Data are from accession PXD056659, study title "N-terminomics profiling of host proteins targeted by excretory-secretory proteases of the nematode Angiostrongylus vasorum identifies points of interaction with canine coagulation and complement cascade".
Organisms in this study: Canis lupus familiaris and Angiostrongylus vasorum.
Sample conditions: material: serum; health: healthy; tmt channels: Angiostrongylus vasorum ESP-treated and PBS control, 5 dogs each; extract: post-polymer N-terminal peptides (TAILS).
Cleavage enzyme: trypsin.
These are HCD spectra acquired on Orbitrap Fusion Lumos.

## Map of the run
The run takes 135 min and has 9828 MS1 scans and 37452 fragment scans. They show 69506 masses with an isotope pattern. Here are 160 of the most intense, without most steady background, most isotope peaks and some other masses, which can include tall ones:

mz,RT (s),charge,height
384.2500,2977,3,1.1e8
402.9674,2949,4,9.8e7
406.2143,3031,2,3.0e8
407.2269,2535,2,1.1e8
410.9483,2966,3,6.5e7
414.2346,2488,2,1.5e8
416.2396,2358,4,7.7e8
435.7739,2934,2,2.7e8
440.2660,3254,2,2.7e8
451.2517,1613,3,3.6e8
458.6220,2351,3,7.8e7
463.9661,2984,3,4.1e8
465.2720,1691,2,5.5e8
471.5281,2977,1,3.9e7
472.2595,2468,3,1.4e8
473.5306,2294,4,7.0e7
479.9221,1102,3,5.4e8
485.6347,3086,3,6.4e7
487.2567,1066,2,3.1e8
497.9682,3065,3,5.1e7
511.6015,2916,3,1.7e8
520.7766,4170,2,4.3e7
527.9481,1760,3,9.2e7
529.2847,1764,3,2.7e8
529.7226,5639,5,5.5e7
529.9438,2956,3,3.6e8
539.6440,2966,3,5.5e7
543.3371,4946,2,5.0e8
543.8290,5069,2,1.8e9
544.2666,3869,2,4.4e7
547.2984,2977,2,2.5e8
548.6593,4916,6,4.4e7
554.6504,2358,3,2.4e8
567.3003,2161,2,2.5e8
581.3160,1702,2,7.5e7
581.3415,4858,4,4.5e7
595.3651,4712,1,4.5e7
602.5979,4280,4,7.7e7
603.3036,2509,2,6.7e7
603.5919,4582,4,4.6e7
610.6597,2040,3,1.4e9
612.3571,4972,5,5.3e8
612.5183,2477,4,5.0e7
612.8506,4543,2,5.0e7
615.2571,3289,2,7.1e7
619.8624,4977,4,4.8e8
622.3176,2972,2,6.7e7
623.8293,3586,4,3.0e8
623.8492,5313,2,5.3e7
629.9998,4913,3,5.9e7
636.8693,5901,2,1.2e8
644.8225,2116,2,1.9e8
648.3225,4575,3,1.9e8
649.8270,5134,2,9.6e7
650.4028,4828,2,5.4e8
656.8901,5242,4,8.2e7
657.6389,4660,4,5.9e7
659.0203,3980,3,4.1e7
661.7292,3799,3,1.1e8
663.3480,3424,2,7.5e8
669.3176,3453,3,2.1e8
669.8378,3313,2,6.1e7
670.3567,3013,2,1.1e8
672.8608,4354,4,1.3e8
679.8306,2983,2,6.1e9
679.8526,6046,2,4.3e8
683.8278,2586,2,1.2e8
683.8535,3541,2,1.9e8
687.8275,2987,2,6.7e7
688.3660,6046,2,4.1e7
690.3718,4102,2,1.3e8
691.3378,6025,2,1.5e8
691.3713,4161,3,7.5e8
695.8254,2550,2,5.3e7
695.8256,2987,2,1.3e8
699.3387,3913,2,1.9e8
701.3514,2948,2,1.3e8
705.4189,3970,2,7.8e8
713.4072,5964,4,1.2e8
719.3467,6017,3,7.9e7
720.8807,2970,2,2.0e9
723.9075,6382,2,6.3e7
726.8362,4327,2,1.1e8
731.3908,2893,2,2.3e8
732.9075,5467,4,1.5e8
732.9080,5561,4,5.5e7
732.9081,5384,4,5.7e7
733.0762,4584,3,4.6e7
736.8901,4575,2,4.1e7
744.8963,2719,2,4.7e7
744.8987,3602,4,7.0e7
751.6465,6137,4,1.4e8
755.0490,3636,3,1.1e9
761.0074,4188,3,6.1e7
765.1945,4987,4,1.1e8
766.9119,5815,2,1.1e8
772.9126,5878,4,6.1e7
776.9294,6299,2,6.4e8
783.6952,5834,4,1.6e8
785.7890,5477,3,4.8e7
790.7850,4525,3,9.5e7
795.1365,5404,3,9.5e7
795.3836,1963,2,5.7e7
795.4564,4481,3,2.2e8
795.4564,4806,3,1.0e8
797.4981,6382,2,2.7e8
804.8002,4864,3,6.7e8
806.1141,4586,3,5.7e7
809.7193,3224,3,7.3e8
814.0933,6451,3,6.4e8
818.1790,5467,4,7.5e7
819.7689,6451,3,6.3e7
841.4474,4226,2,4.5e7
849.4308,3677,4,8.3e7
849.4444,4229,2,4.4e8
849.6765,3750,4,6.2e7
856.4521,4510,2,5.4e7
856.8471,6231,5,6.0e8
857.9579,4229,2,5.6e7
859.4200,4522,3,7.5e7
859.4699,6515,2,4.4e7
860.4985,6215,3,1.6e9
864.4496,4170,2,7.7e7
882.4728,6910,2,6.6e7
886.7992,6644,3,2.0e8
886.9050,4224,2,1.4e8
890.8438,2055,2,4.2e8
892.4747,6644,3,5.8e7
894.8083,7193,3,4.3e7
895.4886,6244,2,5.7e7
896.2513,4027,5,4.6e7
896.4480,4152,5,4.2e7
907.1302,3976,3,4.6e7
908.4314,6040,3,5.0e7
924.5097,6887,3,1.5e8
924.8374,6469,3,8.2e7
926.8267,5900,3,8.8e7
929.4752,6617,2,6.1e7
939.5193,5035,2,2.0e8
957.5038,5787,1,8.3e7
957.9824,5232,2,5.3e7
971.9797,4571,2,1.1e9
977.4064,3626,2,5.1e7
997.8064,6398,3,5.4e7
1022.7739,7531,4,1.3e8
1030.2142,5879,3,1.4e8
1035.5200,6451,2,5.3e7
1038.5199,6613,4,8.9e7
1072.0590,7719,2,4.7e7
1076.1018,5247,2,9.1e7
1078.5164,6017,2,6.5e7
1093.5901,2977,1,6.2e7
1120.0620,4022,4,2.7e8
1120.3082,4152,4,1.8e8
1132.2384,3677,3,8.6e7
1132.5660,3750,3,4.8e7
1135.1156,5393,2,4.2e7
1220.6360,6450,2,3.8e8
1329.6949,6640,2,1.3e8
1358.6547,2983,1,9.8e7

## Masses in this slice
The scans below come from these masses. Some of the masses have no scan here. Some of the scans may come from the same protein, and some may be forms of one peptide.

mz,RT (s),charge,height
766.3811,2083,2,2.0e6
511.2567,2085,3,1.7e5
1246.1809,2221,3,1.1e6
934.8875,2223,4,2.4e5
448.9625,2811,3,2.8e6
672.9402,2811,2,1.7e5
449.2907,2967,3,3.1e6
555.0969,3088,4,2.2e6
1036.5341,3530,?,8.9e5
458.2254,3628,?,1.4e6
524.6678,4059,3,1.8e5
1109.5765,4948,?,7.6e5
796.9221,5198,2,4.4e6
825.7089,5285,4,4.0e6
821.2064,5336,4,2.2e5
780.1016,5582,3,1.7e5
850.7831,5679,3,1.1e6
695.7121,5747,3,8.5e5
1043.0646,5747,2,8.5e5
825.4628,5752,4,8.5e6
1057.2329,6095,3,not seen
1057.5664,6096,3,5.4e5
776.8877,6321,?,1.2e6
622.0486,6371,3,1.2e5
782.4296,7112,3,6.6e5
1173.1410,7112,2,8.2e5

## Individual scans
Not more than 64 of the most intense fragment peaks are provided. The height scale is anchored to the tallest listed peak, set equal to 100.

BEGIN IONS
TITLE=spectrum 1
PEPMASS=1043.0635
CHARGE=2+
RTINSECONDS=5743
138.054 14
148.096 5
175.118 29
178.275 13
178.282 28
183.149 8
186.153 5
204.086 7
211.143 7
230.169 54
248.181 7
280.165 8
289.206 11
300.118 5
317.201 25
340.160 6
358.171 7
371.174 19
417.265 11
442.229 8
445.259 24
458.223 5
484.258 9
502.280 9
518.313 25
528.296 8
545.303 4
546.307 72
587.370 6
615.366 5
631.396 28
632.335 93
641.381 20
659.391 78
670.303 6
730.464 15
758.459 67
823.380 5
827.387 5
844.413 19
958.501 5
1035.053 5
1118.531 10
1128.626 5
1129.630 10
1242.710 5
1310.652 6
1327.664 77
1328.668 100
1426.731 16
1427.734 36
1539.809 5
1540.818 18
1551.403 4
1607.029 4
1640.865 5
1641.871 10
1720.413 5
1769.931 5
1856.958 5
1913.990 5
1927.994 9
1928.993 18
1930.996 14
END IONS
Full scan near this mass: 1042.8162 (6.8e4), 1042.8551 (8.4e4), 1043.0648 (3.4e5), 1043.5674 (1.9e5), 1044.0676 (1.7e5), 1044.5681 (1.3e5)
Peptide candidates:
- (+229.16)-SQTIVPIC(+57.02)LPDSGLAER, 0.99
Source protein: Vitamin K-dependent protein C (PROC, Q28278, Canis lupus)
Explained peaks:
y1	175.118
y5	545.303
y6	632.335
y8	844.413
y12	1327.664
y13	1426.731
y14	1539.809
y15	1640.865
b1	317.201
b2	445.259
b3	546.307
b4	659.391
b5	758.459
b8	1128.626
b12	1540.818
y3-NH3	358.171
y8-NH3	827.387
b3-H2O	528.296
b4-H2O	641.381
a1	289.206
a2	417.265
a3	518.313
a4	631.396
a5	730.464
internal PI-CO	183.149
internal PI	211.143
internal PDS	300.118
internal PIC(+57.02)	371.174
internal PIC(+57.02)L	484.258
tag ion	230.169
y12 M+1	1328.668

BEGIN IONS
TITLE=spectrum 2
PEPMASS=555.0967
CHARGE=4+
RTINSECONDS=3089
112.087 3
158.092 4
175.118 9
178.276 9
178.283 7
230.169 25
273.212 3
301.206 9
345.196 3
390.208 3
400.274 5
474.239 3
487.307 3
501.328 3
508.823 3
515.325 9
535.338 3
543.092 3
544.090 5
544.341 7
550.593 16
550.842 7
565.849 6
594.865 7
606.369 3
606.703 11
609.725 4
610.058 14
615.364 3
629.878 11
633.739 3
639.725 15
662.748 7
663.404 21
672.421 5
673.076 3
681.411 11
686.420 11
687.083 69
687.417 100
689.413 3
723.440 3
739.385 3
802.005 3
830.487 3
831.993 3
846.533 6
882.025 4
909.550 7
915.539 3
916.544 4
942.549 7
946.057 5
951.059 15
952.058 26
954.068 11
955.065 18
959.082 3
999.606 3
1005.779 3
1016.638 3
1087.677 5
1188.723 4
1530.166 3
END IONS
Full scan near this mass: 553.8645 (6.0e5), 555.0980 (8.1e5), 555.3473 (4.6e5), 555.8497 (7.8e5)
Peptide candidates:
- (+229.16)-AVSQGK(+229.16)TAGLVK(+229.16)ASGR, 0.99
Source protein: Inter-alpha-trypsin inhibitor heavy chain H3 (ITIH3, A0A8P0SJ97, Canis lupus)
Explained peaks:
y1	175.118
y4	390.208
y6	846.533
y8	1016.638
y8²⁺	508.823
y9	1087.677
y9²⁺	544.341
y10	1188.723
y10²⁺	594.865
y12²⁺	802.005
y14²⁺	909.550
y14³⁺	606.703
y15²⁺	959.082
y15³⁺	639.725
b1	301.206
b2	400.274
b3	487.307
b4	615.364
b6²⁺	515.325
b7²⁺	565.849
b9²⁺	629.878
b10²⁺	686.420
b12³⁺	610.058
b13³⁺	633.739
b14³⁺	662.748
y1-NH3	158.092
y8-NH3	999.606
y9-H2O²⁺	535.338
a1	273.212
p-H2O⁴⁺	550.593
p-NH3⁴⁺	550.842
immonium R-NH3	112.087
tag ion	230.169

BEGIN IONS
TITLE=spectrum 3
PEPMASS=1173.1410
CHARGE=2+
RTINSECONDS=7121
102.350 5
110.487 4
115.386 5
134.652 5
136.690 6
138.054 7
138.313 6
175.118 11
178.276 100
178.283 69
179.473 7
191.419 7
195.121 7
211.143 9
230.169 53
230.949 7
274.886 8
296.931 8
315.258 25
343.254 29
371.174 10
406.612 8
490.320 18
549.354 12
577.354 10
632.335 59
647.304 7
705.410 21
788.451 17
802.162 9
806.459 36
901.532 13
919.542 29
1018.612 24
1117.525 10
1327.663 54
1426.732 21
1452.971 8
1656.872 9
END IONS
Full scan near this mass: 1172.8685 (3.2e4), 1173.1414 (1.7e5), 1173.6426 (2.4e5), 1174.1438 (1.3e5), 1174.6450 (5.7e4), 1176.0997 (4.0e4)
Relative to scan 1, this peptide measures about 260.16 Da heavier. Recurring here: scan 1's y1, y6, y12 and y13. Shifted by that mass: that scan's b1 to 577.354 (b3 here), b2 to 705.410 (b4 here), b3 to 806.459 (b5 here), b4 to 919.542 (b6 here), b5 to 1018.612 (b7 here).
Peptide candidates:
- (+229.16)-IFSQTIVPIC(+57.02)LPDSGLAER, 0.99
Source protein: Vitamin K-dependent protein C (PROC, Q28278, Canis lupus)
Explained peaks:
y1	175.118
y6	632.335
y10	1117.525
y12	1327.663
y13	1426.732
b1	343.254
b2	490.320
b3	577.354
b4	705.410
b5	806.459
b6	919.542
b7	1018.612
b5-H2O	788.451
b6-H2O	901.532
a1	315.258
a3	549.354
internal PI	211.143
internal PIC(+57.02)	371.174
tag ion	230.169

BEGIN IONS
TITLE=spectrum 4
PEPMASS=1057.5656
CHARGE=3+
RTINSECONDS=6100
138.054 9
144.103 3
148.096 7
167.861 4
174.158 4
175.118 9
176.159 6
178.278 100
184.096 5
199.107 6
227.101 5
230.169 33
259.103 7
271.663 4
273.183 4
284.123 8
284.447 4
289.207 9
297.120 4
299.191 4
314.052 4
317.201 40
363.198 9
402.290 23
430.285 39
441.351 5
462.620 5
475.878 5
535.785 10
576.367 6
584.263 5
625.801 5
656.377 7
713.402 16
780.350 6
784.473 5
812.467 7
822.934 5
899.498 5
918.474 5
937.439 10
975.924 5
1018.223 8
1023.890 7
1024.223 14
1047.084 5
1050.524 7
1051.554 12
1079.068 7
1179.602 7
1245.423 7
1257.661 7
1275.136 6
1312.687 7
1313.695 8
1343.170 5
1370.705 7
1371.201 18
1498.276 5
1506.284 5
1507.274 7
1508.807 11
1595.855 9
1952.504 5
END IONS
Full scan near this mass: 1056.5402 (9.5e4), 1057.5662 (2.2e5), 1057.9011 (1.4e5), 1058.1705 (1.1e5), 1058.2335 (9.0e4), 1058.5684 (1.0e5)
Peptide candidates:
- (+229.16)-SLPEGVSNGIEVYSTK(+229.16)ISC(+57.02)K(+100.02)VTSR isolated at M+1, 0.90
Source protein: Inter-alpha-trypsin inhibitor heavy chain H3 (ITIH3, A0A8P0SJ97, Canis lupus)
Explained peaks:
y1	175.118
y3	363.198
y7	937.439
y8	1050.524
y10	1508.807
y11	1595.855
y16²⁺	1079.068
y18²⁺	1179.602
y20²⁺	1257.661
y22²⁺	1370.705
b1	317.201
b2	430.285
b4	656.377
b5	713.402
b6	812.467
b7	899.498
b11	1312.687
b23²⁺	1498.276
a1	289.207
a2	402.290
a6	784.473
p-NH3³⁺	1051.554
internal SNG	259.103
internal PEG	284.123
internal PEGVSN	584.263
tag ion	230.169
b11 M+1	1313.695
y22²⁺ M+1	1371.201

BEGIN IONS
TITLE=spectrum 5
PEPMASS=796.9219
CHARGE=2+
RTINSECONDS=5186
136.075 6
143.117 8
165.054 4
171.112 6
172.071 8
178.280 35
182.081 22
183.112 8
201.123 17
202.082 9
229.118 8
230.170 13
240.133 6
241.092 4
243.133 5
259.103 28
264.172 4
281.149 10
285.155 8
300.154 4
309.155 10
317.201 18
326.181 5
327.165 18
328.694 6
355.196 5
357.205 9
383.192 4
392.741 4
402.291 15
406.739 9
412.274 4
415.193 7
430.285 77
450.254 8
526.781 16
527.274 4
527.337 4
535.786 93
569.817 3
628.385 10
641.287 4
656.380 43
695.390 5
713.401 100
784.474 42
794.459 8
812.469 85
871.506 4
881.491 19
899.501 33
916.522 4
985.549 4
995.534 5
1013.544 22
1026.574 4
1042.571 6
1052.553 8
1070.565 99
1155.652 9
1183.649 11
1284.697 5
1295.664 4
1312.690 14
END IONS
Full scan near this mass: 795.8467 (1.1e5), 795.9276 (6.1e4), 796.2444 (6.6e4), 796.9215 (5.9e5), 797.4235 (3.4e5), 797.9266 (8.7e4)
Peptide candidates:
- (+229.16)-SLPEGVSNGIEVY, 0.99
Source protein: Inter-alpha-trypsin inhibitor heavy chain H3 (ITIH3, A0A8P0SJ97, Canis lupus)
Explained peaks:
y1	182.081
y2	281.149
b1	317.201
b2	430.285
b3	527.337
b4	656.380
b5	713.401
b6	812.469
b7	899.501
b8	1013.544
b9	1070.565
b10	1183.649
b11	1312.690
b2-H2O	412.274
b5-H2O	695.390
b6-H2O	794.459
b7-H2O	881.491
b8-H2O	995.534
b9-H2O	1052.553
b11-NH3	1295.664
a2	402.291
a4	628.385
a6	784.474
a7	871.506
a8	985.549
a9	1042.571
a10	1155.652
a11	1284.697
internal GI-CO	143.117
internal GI	171.112
internal NG	172.071
internal EV-CO	201.123
internal SN	202.082
internal EV	229.118
internal SNG-H2O	241.092
internal IE	243.133
internal SNG	259.103
internal NGI	285.155
internal GIE	300.154
internal PEGV	383.192
immonium Y	136.075
tag ion	230.170

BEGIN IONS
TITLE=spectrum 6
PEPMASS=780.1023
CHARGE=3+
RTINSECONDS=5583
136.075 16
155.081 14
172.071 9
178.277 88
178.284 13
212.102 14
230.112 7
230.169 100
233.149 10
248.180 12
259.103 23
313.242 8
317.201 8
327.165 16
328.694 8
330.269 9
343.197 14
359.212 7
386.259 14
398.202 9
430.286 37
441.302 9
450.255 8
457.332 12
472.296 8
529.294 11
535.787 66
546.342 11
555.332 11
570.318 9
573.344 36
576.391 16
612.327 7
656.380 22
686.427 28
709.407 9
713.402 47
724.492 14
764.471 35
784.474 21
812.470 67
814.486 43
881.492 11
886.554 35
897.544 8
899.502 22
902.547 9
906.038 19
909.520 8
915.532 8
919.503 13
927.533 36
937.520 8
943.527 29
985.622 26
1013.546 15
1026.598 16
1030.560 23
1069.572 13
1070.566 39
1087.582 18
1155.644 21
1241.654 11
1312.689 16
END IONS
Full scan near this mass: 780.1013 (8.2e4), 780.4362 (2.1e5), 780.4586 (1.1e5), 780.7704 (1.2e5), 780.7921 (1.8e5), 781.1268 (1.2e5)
Compared with scan 5, this peptide measures about 745.46 Da heavier. Recurring here: scan 5's b2, b4, b5, b6, b7, b8, b9 and b11. Shifted by that mass: that scan's y1 to 927.533 (y6 here), y2 to 1026.598 (y7 here).
Peptide candidates:
- (+229.16)-SLPEGVSNGIEVYSTK(+229.16)IS, 0.99
Source protein: Inter-alpha-trypsin inhibitor heavy chain H3 (ITIH3, A0A8P0SJ97, Canis lupus)
Explained peaks:
y3	576.391
y5	764.471
y6	927.533
y7	1026.598
y8	1155.644
b1	317.201
b2	430.286
b4	656.380
b5	713.402
b6	812.470
b7	899.502
b8	1013.546
b9	1070.566
b11	1312.689
y6-H2O	909.520
b7-H2O	881.492
a6	784.474
internal SNG	259.103
internal STK(+229.16)	546.342
internal YSTK(+229.16)	709.407
immonium Y	136.075
tag ion	230.169

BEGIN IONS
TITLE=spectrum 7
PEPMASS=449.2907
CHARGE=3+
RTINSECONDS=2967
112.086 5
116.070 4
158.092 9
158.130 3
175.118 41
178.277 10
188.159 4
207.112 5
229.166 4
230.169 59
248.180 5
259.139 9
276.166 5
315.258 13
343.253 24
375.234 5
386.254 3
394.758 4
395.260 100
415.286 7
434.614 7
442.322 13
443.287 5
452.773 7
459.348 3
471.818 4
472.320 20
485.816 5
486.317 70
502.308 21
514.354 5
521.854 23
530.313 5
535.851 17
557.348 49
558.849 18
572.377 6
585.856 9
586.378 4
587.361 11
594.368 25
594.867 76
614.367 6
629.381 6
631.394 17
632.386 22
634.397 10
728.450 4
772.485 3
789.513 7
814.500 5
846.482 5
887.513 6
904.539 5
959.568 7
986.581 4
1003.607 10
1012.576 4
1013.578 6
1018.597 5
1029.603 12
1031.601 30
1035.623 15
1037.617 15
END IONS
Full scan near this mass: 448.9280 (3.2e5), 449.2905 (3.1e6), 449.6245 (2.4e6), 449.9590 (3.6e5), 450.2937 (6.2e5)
Peptide candidates:
- (+229.16)-LVN(+0.98)GK(+229.16)VTR, 0.99
Source protein: Vitamin K-dependent protein C (PROC, Q28278, Canis lupus)
Explained peaks:
y1	175.118
y2	276.166
y3	375.234
y5	789.513
y5²⁺	395.260
y6	904.539
y6²⁺	452.773
y7	1003.607
y7²⁺	502.308
b1	343.253
b2	442.322
b3	557.348
b4	614.367
b5²⁺	486.317
b6²⁺	535.851
b7²⁺	586.378
y1-NH3	158.092
y2-NH3	259.139
y5-NH3	772.485
y5-H2O²⁺	386.254
y6-NH3	887.513
y7-NH3	986.581
a1	315.258
p-H2O³⁺	443.287
internal GK(+229.16)	415.286
internal GK(+229.16)V	514.354
internal N(+0.98)GK(+229.16)	530.313
internal VN(+0.98)GK(+229.16)	629.381
immonium R-NH3	112.086
tag ion	230.169

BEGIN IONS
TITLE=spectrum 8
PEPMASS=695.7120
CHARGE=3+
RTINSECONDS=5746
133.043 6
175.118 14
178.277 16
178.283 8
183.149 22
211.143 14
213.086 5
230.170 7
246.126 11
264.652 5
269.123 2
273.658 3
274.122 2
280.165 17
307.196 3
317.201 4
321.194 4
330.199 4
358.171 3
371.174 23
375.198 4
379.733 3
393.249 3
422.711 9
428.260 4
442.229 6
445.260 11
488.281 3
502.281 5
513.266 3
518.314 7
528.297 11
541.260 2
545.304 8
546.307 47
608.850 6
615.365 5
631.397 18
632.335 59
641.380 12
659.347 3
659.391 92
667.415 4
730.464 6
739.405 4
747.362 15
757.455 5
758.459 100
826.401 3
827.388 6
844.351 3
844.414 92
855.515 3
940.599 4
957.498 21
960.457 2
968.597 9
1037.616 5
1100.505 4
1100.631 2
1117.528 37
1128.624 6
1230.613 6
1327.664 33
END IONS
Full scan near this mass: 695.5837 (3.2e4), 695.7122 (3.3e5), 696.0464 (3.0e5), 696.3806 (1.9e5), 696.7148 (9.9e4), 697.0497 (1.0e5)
Same neutral mass as scan 1, in a different charge state and at about the same time. The peaks in common include scan 1's b4, b5, b8, y1, y5, y6, y8 and y12.
Peptide candidates:
- (+229.16)-SQTIVPIC(+57.02)LPDSGLAER, 0.99
Source protein: Vitamin K-dependent protein C (PROC, Q28278, Canis lupus)
Explained peaks:
y1	175.118
y3	375.198
y4	488.281
y5	545.304
y6	632.335
y7	747.362
y8	844.414
y8²⁺	422.711
y9	957.498
y10	1117.528
y11	1230.613
y12	1327.664
b1	317.201
b2	445.260
b3	546.307
b4	659.391
b5	758.459
b6	855.515
b7	968.597
b8	1128.624
y3-NH3	358.171
y8-H2O	826.401
y8-NH3	827.388
y10-NH3	1100.505
b3-H2O	528.297
b4-H2O	641.380
a3	518.314
a4	631.397
a5	730.464
a7	940.599
a8	1100.631
internal PI-CO	183.149
internal PI	211.143
internal PD	213.086
internal IC(+57.02)-CO	246.126
internal IC(+57.02)	274.122
internal PIC(+57.02)	371.174
internal PDSGLA	541.260
immonium C(cam)	133.043
tag ion	230.170

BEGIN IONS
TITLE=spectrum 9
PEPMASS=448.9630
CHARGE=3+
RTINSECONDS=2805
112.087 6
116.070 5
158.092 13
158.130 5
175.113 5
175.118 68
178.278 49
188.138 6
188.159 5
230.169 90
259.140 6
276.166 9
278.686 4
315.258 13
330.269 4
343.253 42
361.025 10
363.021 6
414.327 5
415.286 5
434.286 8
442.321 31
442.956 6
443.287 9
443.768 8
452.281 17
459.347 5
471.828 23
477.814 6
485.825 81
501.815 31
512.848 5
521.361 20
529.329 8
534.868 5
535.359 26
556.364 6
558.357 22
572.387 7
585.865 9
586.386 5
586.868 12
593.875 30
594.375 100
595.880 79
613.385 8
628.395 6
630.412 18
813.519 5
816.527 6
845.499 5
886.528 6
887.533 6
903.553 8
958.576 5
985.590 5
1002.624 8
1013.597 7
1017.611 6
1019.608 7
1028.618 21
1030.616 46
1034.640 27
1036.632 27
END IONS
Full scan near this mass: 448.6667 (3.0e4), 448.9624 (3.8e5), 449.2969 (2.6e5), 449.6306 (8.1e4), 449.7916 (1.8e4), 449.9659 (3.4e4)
Compared with scan 7, the neutral mass is about 0.98 Da lighter. The peaks in common include scan 7's b1, b2, y1 and y2. Shifted by that mass, divided by the ion's charge: that scan's b3 to 556.364, b4 to 613.385, b5²⁺ to 485.825, b6²⁺ to 535.359, y6 to 903.553.
Peptide candidates:
- (+229.16)-LVNGK(+229.16)VTR, 0.99
Source protein: Vitamin K-dependent protein C (PROC, Q28278, Canis lupus)
Explained peaks:
y1	175.118
y2	276.166
y6	903.553
y6²⁺	452.281
y7	1002.624
y7²⁺	501.815
b1	343.253
b2	442.321
b3	556.364
b4	613.385
b5²⁺	485.825
b6²⁺	535.359
y1-NH3	158.092
y2-NH3	259.140
y6-NH3	886.528
y6-NH3²⁺	443.768
y7-NH3	985.590
a1	315.258
a2	414.327
p-H2O³⁺	442.956
p-NH3³⁺	443.287
internal NGK(+229.16)	529.329
internal VNGK(+229.16)	628.395
immonium R-NH3	112.087
tag ion	230.169
y6-NH3 M+1	887.533

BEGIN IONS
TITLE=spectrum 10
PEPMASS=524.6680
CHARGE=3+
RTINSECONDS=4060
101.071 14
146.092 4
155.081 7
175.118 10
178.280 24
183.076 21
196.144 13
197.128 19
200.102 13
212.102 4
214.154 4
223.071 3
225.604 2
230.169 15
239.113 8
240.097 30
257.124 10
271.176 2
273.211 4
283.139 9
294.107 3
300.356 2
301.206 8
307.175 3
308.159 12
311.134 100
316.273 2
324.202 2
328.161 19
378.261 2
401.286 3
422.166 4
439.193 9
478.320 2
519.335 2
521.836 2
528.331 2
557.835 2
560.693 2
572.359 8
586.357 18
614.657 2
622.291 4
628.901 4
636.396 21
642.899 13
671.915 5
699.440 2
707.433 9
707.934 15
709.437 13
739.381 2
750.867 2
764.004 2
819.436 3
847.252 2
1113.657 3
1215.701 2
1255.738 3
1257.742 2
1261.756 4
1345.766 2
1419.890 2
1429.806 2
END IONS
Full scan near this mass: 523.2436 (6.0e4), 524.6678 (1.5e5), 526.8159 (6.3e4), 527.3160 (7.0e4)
Peptide candidates:
- (+229.16)-APK(+229.16)VTSELLR, 0.98
Source protein: Xaa-Pro aminopeptidase 1 (XPNPEP1, A0A8C0T2Q2, Canis lupus)
Explained peaks:
y1	175.118
y3	401.286
y9²⁺	636.396
b1	301.206
b3²⁺	378.261
b5²⁺	478.320
b6²⁺	521.836
b7²⁺	586.357
b8²⁺	642.899
b9²⁺	699.440
y2-NH3	271.176
a1	273.211
tag ion	230.169

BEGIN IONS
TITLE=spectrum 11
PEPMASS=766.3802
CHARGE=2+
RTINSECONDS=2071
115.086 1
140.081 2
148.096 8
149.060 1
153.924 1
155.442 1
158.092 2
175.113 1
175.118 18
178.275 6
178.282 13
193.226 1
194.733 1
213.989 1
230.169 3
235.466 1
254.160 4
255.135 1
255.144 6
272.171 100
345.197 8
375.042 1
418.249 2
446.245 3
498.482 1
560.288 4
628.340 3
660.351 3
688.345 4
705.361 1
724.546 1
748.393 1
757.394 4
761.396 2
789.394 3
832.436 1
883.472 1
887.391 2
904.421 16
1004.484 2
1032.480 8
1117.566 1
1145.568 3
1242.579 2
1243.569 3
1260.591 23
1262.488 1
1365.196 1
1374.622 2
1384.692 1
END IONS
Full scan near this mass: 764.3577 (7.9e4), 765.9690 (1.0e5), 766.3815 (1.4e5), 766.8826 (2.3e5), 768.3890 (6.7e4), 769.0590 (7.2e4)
Peptide candidates:
- (+229.16)-DTNQTDQIDPR, 0.99
Source protein: Vitamin K-dependent protein C (PROC, Q28278, Canis lupus)
Explained peaks:
y1	175.118
y2	272.171
y5	628.340
b1	345.197
b2	446.245
b3	560.288
b4	688.345
b5	789.394
b6	904.421
b7	1032.480
b8	1145.568
b9	1260.591
y1-NH3	158.092
y2-H2O	254.160
y2-NH3	255.144
b6-NH3	887.391
b9-H2O	1242.579
b9-NH3	1243.569
a2	418.249
a4	660.351
a5	761.396
a7	1004.484
a8	1117.566
tag ion	230.169

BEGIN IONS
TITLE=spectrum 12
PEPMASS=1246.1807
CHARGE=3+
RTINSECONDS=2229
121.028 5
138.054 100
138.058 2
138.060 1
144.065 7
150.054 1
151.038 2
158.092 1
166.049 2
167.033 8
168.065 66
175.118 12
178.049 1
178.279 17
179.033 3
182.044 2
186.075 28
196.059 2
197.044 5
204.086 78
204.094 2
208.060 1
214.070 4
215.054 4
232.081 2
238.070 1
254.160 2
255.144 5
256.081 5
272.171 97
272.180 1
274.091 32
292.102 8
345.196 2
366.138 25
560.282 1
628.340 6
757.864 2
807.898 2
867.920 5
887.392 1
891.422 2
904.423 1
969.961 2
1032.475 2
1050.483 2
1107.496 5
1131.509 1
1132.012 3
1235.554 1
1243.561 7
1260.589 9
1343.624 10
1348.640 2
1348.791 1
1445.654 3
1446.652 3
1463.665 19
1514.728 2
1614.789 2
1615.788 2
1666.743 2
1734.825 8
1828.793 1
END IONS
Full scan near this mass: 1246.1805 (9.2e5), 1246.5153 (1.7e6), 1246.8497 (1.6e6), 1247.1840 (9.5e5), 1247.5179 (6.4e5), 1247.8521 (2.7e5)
Peptide candidates:
- (+229.16)-DTN(+2204.77)QTDQIDPR, 0.90
Source protein: Vitamin K-dependent protein C (PROC, Q28278, Canis lupus)
Explained peaks:
y1	175.118
y2	272.171
y5	628.340
b1	345.196
b3	560.282
b6	904.423
b7	1032.475
b9	1260.589
y1-NH3	158.092
y2-H2O	254.160
y2-NH3	255.144
b6-NH3	887.392
b9-NH3	1243.561
HexNAc fragment oxonium	138.054
HexNAc fragment oxonium	144.065
HexNAc-2H2O oxonium	168.065
HexNAc-H2O oxonium	186.075
HexNAc oxonium	204.086
NeuAc-H2O oxonium	274.091
NeuAc oxonium	292.102
HexHexNAc oxonium	366.138
Y1²⁺	867.920
Y3²⁺	1050.483
Y4²⁺	1131.509
Y1	1734.825
Y4²⁺ M+1	1132.012

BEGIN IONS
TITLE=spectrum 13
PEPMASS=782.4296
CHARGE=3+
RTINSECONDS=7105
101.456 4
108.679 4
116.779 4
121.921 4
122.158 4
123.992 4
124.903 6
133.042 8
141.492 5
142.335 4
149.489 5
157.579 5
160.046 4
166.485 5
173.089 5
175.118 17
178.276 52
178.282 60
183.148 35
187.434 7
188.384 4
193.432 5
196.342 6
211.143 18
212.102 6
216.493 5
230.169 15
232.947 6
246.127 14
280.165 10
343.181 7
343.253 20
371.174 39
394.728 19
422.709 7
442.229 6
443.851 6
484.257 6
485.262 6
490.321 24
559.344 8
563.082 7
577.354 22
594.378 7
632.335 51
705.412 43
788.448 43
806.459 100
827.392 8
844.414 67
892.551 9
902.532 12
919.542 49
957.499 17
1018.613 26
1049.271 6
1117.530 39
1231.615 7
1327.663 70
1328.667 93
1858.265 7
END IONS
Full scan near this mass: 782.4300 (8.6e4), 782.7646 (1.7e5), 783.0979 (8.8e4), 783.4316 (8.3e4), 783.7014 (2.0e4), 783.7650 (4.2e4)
Same neutral mass as scan 3, at another charge and at about the same time. Shared peaks include scan 3's b4, b5, b6, b7, y1, y6, y10 and y12.
Peptide candidates:
- (+229.16)-IFSQTIVPIC(+57.02)LPDSGLAER, 0.99
Source protein: Vitamin K-dependent protein C (PROC, Q28278, Canis lupus)
Explained peaks:
y1	175.118
y6	632.335
y8	844.414
y8²⁺	422.709
y9	957.499
y10	1117.530
y12	1327.663
b1	343.253
b2	490.321
b3	577.354
b4	705.412
b5	806.459
b6	919.542
b7	1018.613
y8-NH3	827.392
b3-H2O	559.344
b5-H2O	788.448
internal PI-CO	183.148
internal PI	211.143
internal PIC(+57.02)	371.174
internal PIC(+57.02)L	484.257
immonium C(cam)	133.042
tag ion	230.169
y12 M+1	1328.667

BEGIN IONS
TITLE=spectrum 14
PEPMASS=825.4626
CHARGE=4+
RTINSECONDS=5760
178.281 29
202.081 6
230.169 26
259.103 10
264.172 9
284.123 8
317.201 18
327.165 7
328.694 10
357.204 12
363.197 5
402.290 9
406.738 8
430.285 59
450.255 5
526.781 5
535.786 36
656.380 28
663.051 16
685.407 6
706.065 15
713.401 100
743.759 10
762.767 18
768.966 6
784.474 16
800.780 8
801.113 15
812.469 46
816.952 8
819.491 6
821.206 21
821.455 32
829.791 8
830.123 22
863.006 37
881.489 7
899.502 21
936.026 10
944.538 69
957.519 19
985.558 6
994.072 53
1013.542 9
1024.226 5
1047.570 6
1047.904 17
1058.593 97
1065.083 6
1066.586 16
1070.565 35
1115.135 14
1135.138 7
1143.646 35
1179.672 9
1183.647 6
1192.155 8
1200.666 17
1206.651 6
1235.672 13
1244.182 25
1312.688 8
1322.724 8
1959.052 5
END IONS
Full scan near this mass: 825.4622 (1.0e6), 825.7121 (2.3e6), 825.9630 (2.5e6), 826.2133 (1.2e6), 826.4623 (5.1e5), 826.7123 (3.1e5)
Compared with scan 6, this peptide measures about 960.54 Da heavier. Shared peaks include that scan's b2, b4, b5, b6, b7, b8, b9 and b11.
Peptide candidates:
- (+229.16)-SLPEGVSNGIEVYSTK(+229.16)ISC(+57.02)K(+229.16)VTSR, 0.99
Source protein: Inter-alpha-trypsin inhibitor heavy chain H3 (ITIH3, A0A8P0SJ97, Canis lupus)
Explained peaks:
y3	363.197
y7	1066.586
y8	1179.672
y9²⁺	768.966
y10²⁺	819.491
y11²⁺	863.006
y12²⁺	944.538
y13²⁺	994.072
y13³⁺	663.051
y14²⁺	1058.593
y14³⁺	706.065
y15²⁺	1115.135
y15³⁺	743.759
y16²⁺	1143.646
y16³⁺	762.767
y17²⁺	1200.666
y17³⁺	800.780
y18²⁺	1244.182
y18³⁺	829.791
b1	317.201
b2	430.285
b4	656.380
b5	713.401
b6	812.469
b7	899.502
b8	1013.542
b9	1070.565
b10	1183.647
b11	1312.688
y12-NH3²⁺	936.026
y13-NH3²⁺	985.558
y16-NH3²⁺	1135.138
y17-NH3²⁺	1192.155
y18-NH3²⁺	1235.672
b7-H2O	881.489
a2	402.290
a5	685.407
a6	784.474
p-NH3⁴⁺	821.206
internal SN	202.081
internal SNG	259.103
internal PEG	284.123
tag ion	230.169
y17³⁺ M+1	801.113
p-NH3⁴⁺ M+1	821.455
y18³⁺ M+1	830.123

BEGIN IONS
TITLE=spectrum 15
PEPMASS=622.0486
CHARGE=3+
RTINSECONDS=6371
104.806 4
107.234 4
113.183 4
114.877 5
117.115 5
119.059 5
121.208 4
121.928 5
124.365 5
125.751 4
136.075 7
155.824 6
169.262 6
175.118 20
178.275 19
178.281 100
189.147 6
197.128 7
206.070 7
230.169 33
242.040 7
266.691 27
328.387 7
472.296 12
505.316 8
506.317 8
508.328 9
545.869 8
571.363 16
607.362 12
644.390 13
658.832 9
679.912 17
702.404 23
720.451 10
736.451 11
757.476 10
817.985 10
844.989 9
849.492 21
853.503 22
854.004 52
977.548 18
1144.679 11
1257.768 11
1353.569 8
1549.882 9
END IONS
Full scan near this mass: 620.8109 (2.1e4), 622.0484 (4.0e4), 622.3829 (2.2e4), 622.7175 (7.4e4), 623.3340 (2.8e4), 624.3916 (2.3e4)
Peptide candidates:
- (+229.16)-YLTIEQLLEK(+229.16)R, 0.99
Source protein: Inter-alpha-trypsin inhibitor heavy chain H3 (ITIH3, A0A8P0SJ97, Canis lupus)
Explained peaks:
y1	175.118
y2²⁺	266.691
y6²⁺	508.328
y7	1144.679
y8	1257.768
y9²⁺	679.912
y10²⁺	736.451
b2	506.317
b3	607.362
b4	720.451
b5	849.492
b6	977.548
y3-NH3	644.390
y4-NH3	757.476
immonium Y	136.075
tag ion	230.169

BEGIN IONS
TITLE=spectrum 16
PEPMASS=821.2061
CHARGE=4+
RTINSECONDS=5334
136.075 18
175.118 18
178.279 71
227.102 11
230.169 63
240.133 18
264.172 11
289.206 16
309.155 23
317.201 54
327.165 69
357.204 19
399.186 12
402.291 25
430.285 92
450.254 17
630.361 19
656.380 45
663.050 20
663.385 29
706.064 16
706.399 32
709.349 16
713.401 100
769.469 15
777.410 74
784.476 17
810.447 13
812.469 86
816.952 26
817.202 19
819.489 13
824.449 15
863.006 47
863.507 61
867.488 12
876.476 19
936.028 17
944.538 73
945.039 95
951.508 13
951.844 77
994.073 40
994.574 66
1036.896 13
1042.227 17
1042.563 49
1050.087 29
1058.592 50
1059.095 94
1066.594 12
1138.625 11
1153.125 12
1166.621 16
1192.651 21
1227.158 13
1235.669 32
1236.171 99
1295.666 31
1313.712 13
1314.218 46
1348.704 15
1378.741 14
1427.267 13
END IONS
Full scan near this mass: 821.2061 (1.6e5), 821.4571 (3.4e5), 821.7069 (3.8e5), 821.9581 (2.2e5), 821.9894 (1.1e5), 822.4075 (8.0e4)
Against scan 14, this peptide measures about 17.03 Da lighter. The peaks in common include that scan's y7, y10²⁺, y11²⁺, y12²⁺, y13²⁺, y13³⁺, y14²⁺ and y14³⁺. Moved by the same mass, divided by the ion's charge: scan 14's b10 to 1166.621, b11 to 1295.666, y18²⁺ to 1235.669.
Peptide candidates:
- (+229.16)-SLPEGVSN(-17.03)GIEVYSTK(+229.16)ISC(+57.02)K(+229.16)VTSR, 0.70
Source protein: Inter-alpha-trypsin inhibitor heavy chain H3 (ITIH3, A0A8P0SJ97, Canis lupus), if the peptide is right
Explained peaks:
y1	175.118
y7	1066.594
y10²⁺	819.489
y11²⁺	863.006
y12²⁺	944.538
y13²⁺	994.073
y13³⁺	663.050
y14²⁺	1058.592
y14³⁺	706.064
y18²⁺	1235.669
y20²⁺	1313.712
y22³⁺	951.508
b1	317.201
b2	430.285
b4	656.380
b5	713.401
b6	812.469
b10	1166.621
b11	1295.666
y12-NH3²⁺	936.028
y14-NH3²⁺	1050.087
y18-NH3²⁺	1227.158
a1	289.206
a2	402.291
a6	784.476
a10	1138.625
p-NH3⁴⁺	816.952
internal PE	227.102
immonium Y	136.075
tag ion	230.169
y13³⁺ M+1	663.385
y14³⁺ M+1	706.399
p-NH3⁴⁺ M+1	817.202
y11²⁺ M+1	863.507
y12²⁺ M+1	945.039
y13²⁺ M+1	994.574
y14²⁺ M+1	1059.095

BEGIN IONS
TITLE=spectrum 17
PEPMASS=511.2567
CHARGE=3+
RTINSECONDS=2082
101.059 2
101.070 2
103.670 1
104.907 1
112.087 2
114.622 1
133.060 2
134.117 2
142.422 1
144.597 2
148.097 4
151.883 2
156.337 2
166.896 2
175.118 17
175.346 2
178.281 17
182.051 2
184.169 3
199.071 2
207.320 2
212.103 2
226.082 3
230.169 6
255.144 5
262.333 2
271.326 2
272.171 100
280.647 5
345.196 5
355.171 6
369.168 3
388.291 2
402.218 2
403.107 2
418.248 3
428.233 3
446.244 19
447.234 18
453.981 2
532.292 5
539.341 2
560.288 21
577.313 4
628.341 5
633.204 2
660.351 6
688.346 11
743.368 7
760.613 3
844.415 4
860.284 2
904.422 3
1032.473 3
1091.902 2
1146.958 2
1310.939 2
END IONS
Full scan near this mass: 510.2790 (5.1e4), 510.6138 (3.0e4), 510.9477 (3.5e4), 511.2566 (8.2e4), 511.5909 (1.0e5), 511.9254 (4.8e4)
The same neutral mass as scan 11, at another charge and at about the same time. The peaks in common include scan 11's b2, b3, b4, b6, b7, y1, y2 and y5.
Peptide candidates:
- (+229.16)-DTNQTDQIDPR, 0.99
Source protein: Vitamin K-dependent protein C (PROC, Q28278, Canis lupus)
Explained peaks:
y1	175.118
y2	272.171
y5	628.341
y6	743.368
y7	844.415
b1	345.196
b2	446.244
b3	560.288
b4	688.346
b6	904.422
b7	1032.473
y2-NH3	255.144
b2-H2O	428.233
a2	418.248
a3	532.292
a4	660.351
immonium Q	101.070
immonium R-NH3	112.087
tag ion	230.169

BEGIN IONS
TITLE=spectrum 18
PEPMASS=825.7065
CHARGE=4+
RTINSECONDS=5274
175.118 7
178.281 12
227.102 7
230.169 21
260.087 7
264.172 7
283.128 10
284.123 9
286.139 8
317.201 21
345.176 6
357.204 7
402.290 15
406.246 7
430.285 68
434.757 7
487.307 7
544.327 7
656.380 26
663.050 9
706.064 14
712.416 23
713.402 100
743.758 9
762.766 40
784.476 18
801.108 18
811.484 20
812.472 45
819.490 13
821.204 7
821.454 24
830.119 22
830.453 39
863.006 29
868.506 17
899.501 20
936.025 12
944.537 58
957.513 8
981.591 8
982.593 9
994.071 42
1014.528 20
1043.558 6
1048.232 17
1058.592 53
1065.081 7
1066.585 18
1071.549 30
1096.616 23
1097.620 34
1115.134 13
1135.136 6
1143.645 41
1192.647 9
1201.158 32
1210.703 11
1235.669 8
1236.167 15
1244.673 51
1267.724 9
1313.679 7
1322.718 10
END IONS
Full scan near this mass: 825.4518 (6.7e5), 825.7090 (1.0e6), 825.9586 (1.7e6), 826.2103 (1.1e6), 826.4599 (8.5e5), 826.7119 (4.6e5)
Relative to scan 14, the neutral mass is about 0.98 Da heavier. Shared peaks include scan 14's y13²⁺, y13³⁺, y14²⁺, y14³⁺, y15²⁺, y15³⁺, y16²⁺ and y16³⁺. Moved by the same mass, divided by the ion's charge: that scan's b8 to 1014.528, b9 to 1071.549, b11 to 1313.679, y17²⁺ to 1201.158, y17³⁺ to 801.108.
Peptide candidates:
- (+229.16)-SLPEGVSN(+0.98)GIEVYSTK(+229.16)ISC(+57.02)K(+229.16)VTSR, 0.99
Source protein: Inter-alpha-trypsin inhibitor heavy chain H3 (ITIH3, A0A8P0SJ97, Canis lupus)
Explained peaks:
y1	175.118
y7	1066.585
y10²⁺	819.490
y11²⁺	863.006
y12²⁺	944.537
y13²⁺	994.071
y13³⁺	663.050
y14²⁺	1058.592
y14³⁺	706.064
y15²⁺	1115.134
y15³⁺	743.758
y16²⁺	1143.645
y16³⁺	762.766
y17²⁺	1201.158
y17³⁺	801.108
y18²⁺	1244.673
y18³⁺	830.119
y20²⁺	1322.718
y22³⁺	957.513
b1	317.201
b2	430.285
b4	656.380
b5	713.402
b6	812.472
b7	899.501
b8	1014.528
b9	1071.549
b11	1313.679
y12-NH3²⁺	936.025
y16-NH3²⁺	1135.136
y17-NH3²⁺	1192.647
y18-H2O²⁺	1235.669
y18-NH3²⁺	1236.167
a2	402.290
a6	784.476
a9	1043.558
p-H2O⁴⁺	821.204
p-NH3⁴⁺	821.454
internal PE	227.102
internal SN(+0.98)G	260.087
internal PEG	284.123
internal EGV	286.139
tag ion	230.169
y18³⁺ M+1	830.453

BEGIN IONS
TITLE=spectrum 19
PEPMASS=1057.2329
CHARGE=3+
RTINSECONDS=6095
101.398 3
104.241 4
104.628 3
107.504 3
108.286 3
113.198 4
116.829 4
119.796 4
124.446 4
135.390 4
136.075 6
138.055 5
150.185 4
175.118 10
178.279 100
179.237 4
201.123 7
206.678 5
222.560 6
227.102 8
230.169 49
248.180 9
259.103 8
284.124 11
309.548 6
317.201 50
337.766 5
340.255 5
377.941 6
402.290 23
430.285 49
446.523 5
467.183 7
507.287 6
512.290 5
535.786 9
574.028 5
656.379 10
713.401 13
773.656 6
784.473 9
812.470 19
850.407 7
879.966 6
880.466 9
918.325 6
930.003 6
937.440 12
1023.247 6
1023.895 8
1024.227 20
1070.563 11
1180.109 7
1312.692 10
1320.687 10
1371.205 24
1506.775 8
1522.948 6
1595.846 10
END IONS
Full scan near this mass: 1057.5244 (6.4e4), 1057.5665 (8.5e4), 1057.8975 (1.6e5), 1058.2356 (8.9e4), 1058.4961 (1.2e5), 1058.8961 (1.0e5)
Against scan 14, the neutral mass is about 129.14 Da lighter. Recurring here: scan 14's b1, b2, b4, b5, b6, b9 and b11. Moved by the same mass, divided by the ion's charge: scan 14's y7 to 937.440, y12²⁺ to 879.966.
Peptide candidates:
- (+229.16)-SLPEGVSNGIEVYSTK(+229.16)ISC(+57.02)K(+100.02)VTSR, 0.85
Source protein: Inter-alpha-trypsin inhibitor heavy chain H3 (ITIH3, A0A8P0SJ97, Canis lupus)
Explained peaks:
y1	175.118
y6	850.407
y7	937.440
y11	1595.846
y12²⁺	879.966
b1	317.201
b2	430.285
b4	656.379
b5	713.401
b6	812.470
b9	1070.563
b11	1312.692
a2	402.290
a6	784.473
internal SNG	259.103
internal PEG	284.124
immonium Y	136.075
tag ion	230.169
y12²⁺ M+1	880.466

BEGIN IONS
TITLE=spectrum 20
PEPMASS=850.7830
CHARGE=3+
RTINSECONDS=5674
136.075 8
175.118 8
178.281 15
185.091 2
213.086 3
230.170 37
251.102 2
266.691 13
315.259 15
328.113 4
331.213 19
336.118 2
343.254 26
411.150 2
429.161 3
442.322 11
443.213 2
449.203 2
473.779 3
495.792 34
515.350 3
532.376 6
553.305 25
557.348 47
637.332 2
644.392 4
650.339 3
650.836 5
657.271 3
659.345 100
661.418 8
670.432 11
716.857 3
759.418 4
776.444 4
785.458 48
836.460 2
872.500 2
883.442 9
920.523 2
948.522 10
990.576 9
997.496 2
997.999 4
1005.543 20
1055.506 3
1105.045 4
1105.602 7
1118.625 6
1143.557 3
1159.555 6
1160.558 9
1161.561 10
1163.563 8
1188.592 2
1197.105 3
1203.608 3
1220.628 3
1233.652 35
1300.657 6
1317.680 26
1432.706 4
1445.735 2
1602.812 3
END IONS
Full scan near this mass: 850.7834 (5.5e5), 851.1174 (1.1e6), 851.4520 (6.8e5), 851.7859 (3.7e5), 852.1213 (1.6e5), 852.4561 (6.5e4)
Peptide candidates:
- (+229.16)-IVDIDYGLDPDDTLDEK(+229.16)R, 0.99
Source protein: Transthyretin-like family protein (A0A0K0DMY2, Angiostrongylus cantonensis)
Explained peaks:
y1	175.118
y2	532.376
y2²⁺	266.691
y3	661.418
y3²⁺	331.213
y4	776.444
y6	990.576
y6²⁺	495.792
y7	1105.602
y7²⁺	553.305
y8	1220.628
y9	1317.680
y9²⁺	659.345
y10	1432.706
y10²⁺	716.857
y12	1602.812
y13²⁺	883.442
y15²⁺	997.496
b1	343.254
b2	442.322
b3	557.348
b4	670.432
b5	785.458
b6	948.522
b7	1005.543
b8	1118.625
b9	1233.652
b11	1445.735
y2-NH3	515.350
y3-NH3	644.392
y4-NH3	759.418
y5-NH3	872.500
y8-NH3	1203.608
y9-NH3	1300.657
y9-H2O²⁺	650.339
y9-NH3²⁺	650.836
a1	315.259
a6	920.523
internal DP-CO	185.091
internal DP	213.086
internal DPD	328.113
internal DYG	336.118
internal PDDT	429.161
internal VDID	443.213
internal IDYG	449.203
internal PDDTLD	657.271
immonium Y	136.075
tag ion	230.170
y15²⁺ M+1	997.999

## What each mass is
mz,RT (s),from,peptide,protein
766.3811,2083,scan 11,(+229.16)-DTNQTDQIDPR,PROC
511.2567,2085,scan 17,(+229.16)-DTNQTDQIDPR,PROC
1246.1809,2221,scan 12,(+229.16)-DTN(+2204.77)QTDQIDPR,PROC
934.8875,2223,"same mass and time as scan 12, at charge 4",(+229.16)-DTN(+2204.77)QTDQIDPR,PROC
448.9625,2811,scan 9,(+229.16)-LVNGK(+229.16)VTR,PROC
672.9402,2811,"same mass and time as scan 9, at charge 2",(+229.16)-LVNGK(+229.16)VTR,PROC
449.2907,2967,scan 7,(+229.16)-LVN(+0.98)GK(+229.16)VTR,PROC
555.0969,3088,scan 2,(+229.16)-AVSQGK(+229.16)TAGLVK(+229.16)ASGR,ITIH3
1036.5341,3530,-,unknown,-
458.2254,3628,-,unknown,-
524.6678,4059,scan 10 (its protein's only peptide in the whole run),(+229.16)-APK(+229.16)VTSELLR,XPNPEP1 (rests on one peptide)
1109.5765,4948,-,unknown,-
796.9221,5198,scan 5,(+229.16)-SLPEGVSNGIEVY,ITIH3
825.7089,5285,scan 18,(+229.16)-SLPEGVSN(+0.98)GIEVYSTK(+229.16)ISC(+57.02)K(+229.16)VTSR,ITIH3
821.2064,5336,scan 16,(+229.16)-SLPEGVSN(-17.03)GIEVYSTK(+229.16)ISC(+57.02)K(+229.16)VTSR (uncertain),"ITIH3, if the peptide is right"
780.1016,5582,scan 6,(+229.16)-SLPEGVSNGIEVYSTK(+229.16)IS,ITIH3
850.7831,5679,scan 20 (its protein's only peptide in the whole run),(+229.16)-IVDIDYGLDPDDTLDEK(+229.16)R,Transthyretin-like family protein (A0A0K0DMY2) (rests on one peptide)
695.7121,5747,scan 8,(+229.16)-SQTIVPIC(+57.02)LPDSGLAER,PROC
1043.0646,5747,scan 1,(+229.16)-SQTIVPIC(+57.02)LPDSGLAER,PROC
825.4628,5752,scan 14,(+229.16)-SLPEGVSNGIEVYSTK(+229.16)ISC(+57.02)K(+229.16)VTSR,ITIH3
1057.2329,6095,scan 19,(+229.16)-SLPEGVSNGIEVYSTK(+229.16)ISC(+57.02)K(+100.02)VTSR,ITIH3
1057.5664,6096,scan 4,(+229.16)-SLPEGVSNGIEVYSTK(+229.16)ISC(+57.02)K(+100.02)VTSR isolated at M+1,ITIH3
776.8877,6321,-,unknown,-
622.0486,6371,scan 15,(+229.16)-YLTIEQLLEK(+229.16)R,ITIH3
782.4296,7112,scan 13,(+229.16)-IFSQTIVPIC(+57.02)LPDSGLAER,PROC
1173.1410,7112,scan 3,(+229.16)-IFSQTIVPIC(+57.02)LPDSGLAER,PROC

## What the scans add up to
- Scans 1, 3, 7, 8, 9, 11, 12, 13 and 17: 4 peptides of Vitamin K-dependent protein C (PROC, Q28278, Canis lupus). These scans cover residues 200-218 and 309-327 of its 456 residues.
- Scans 2, 4, 5, 6, 14, 15, 18 and 19: 5 peptides of Inter-alpha-trypsin inhibitor heavy chain H3 (ITIH3, A0A8P0SJ97, Canis lupus). These scans cover residues 34-57, 118-133 and 560-570 of its 891 residues. Scan 16 may belong here too.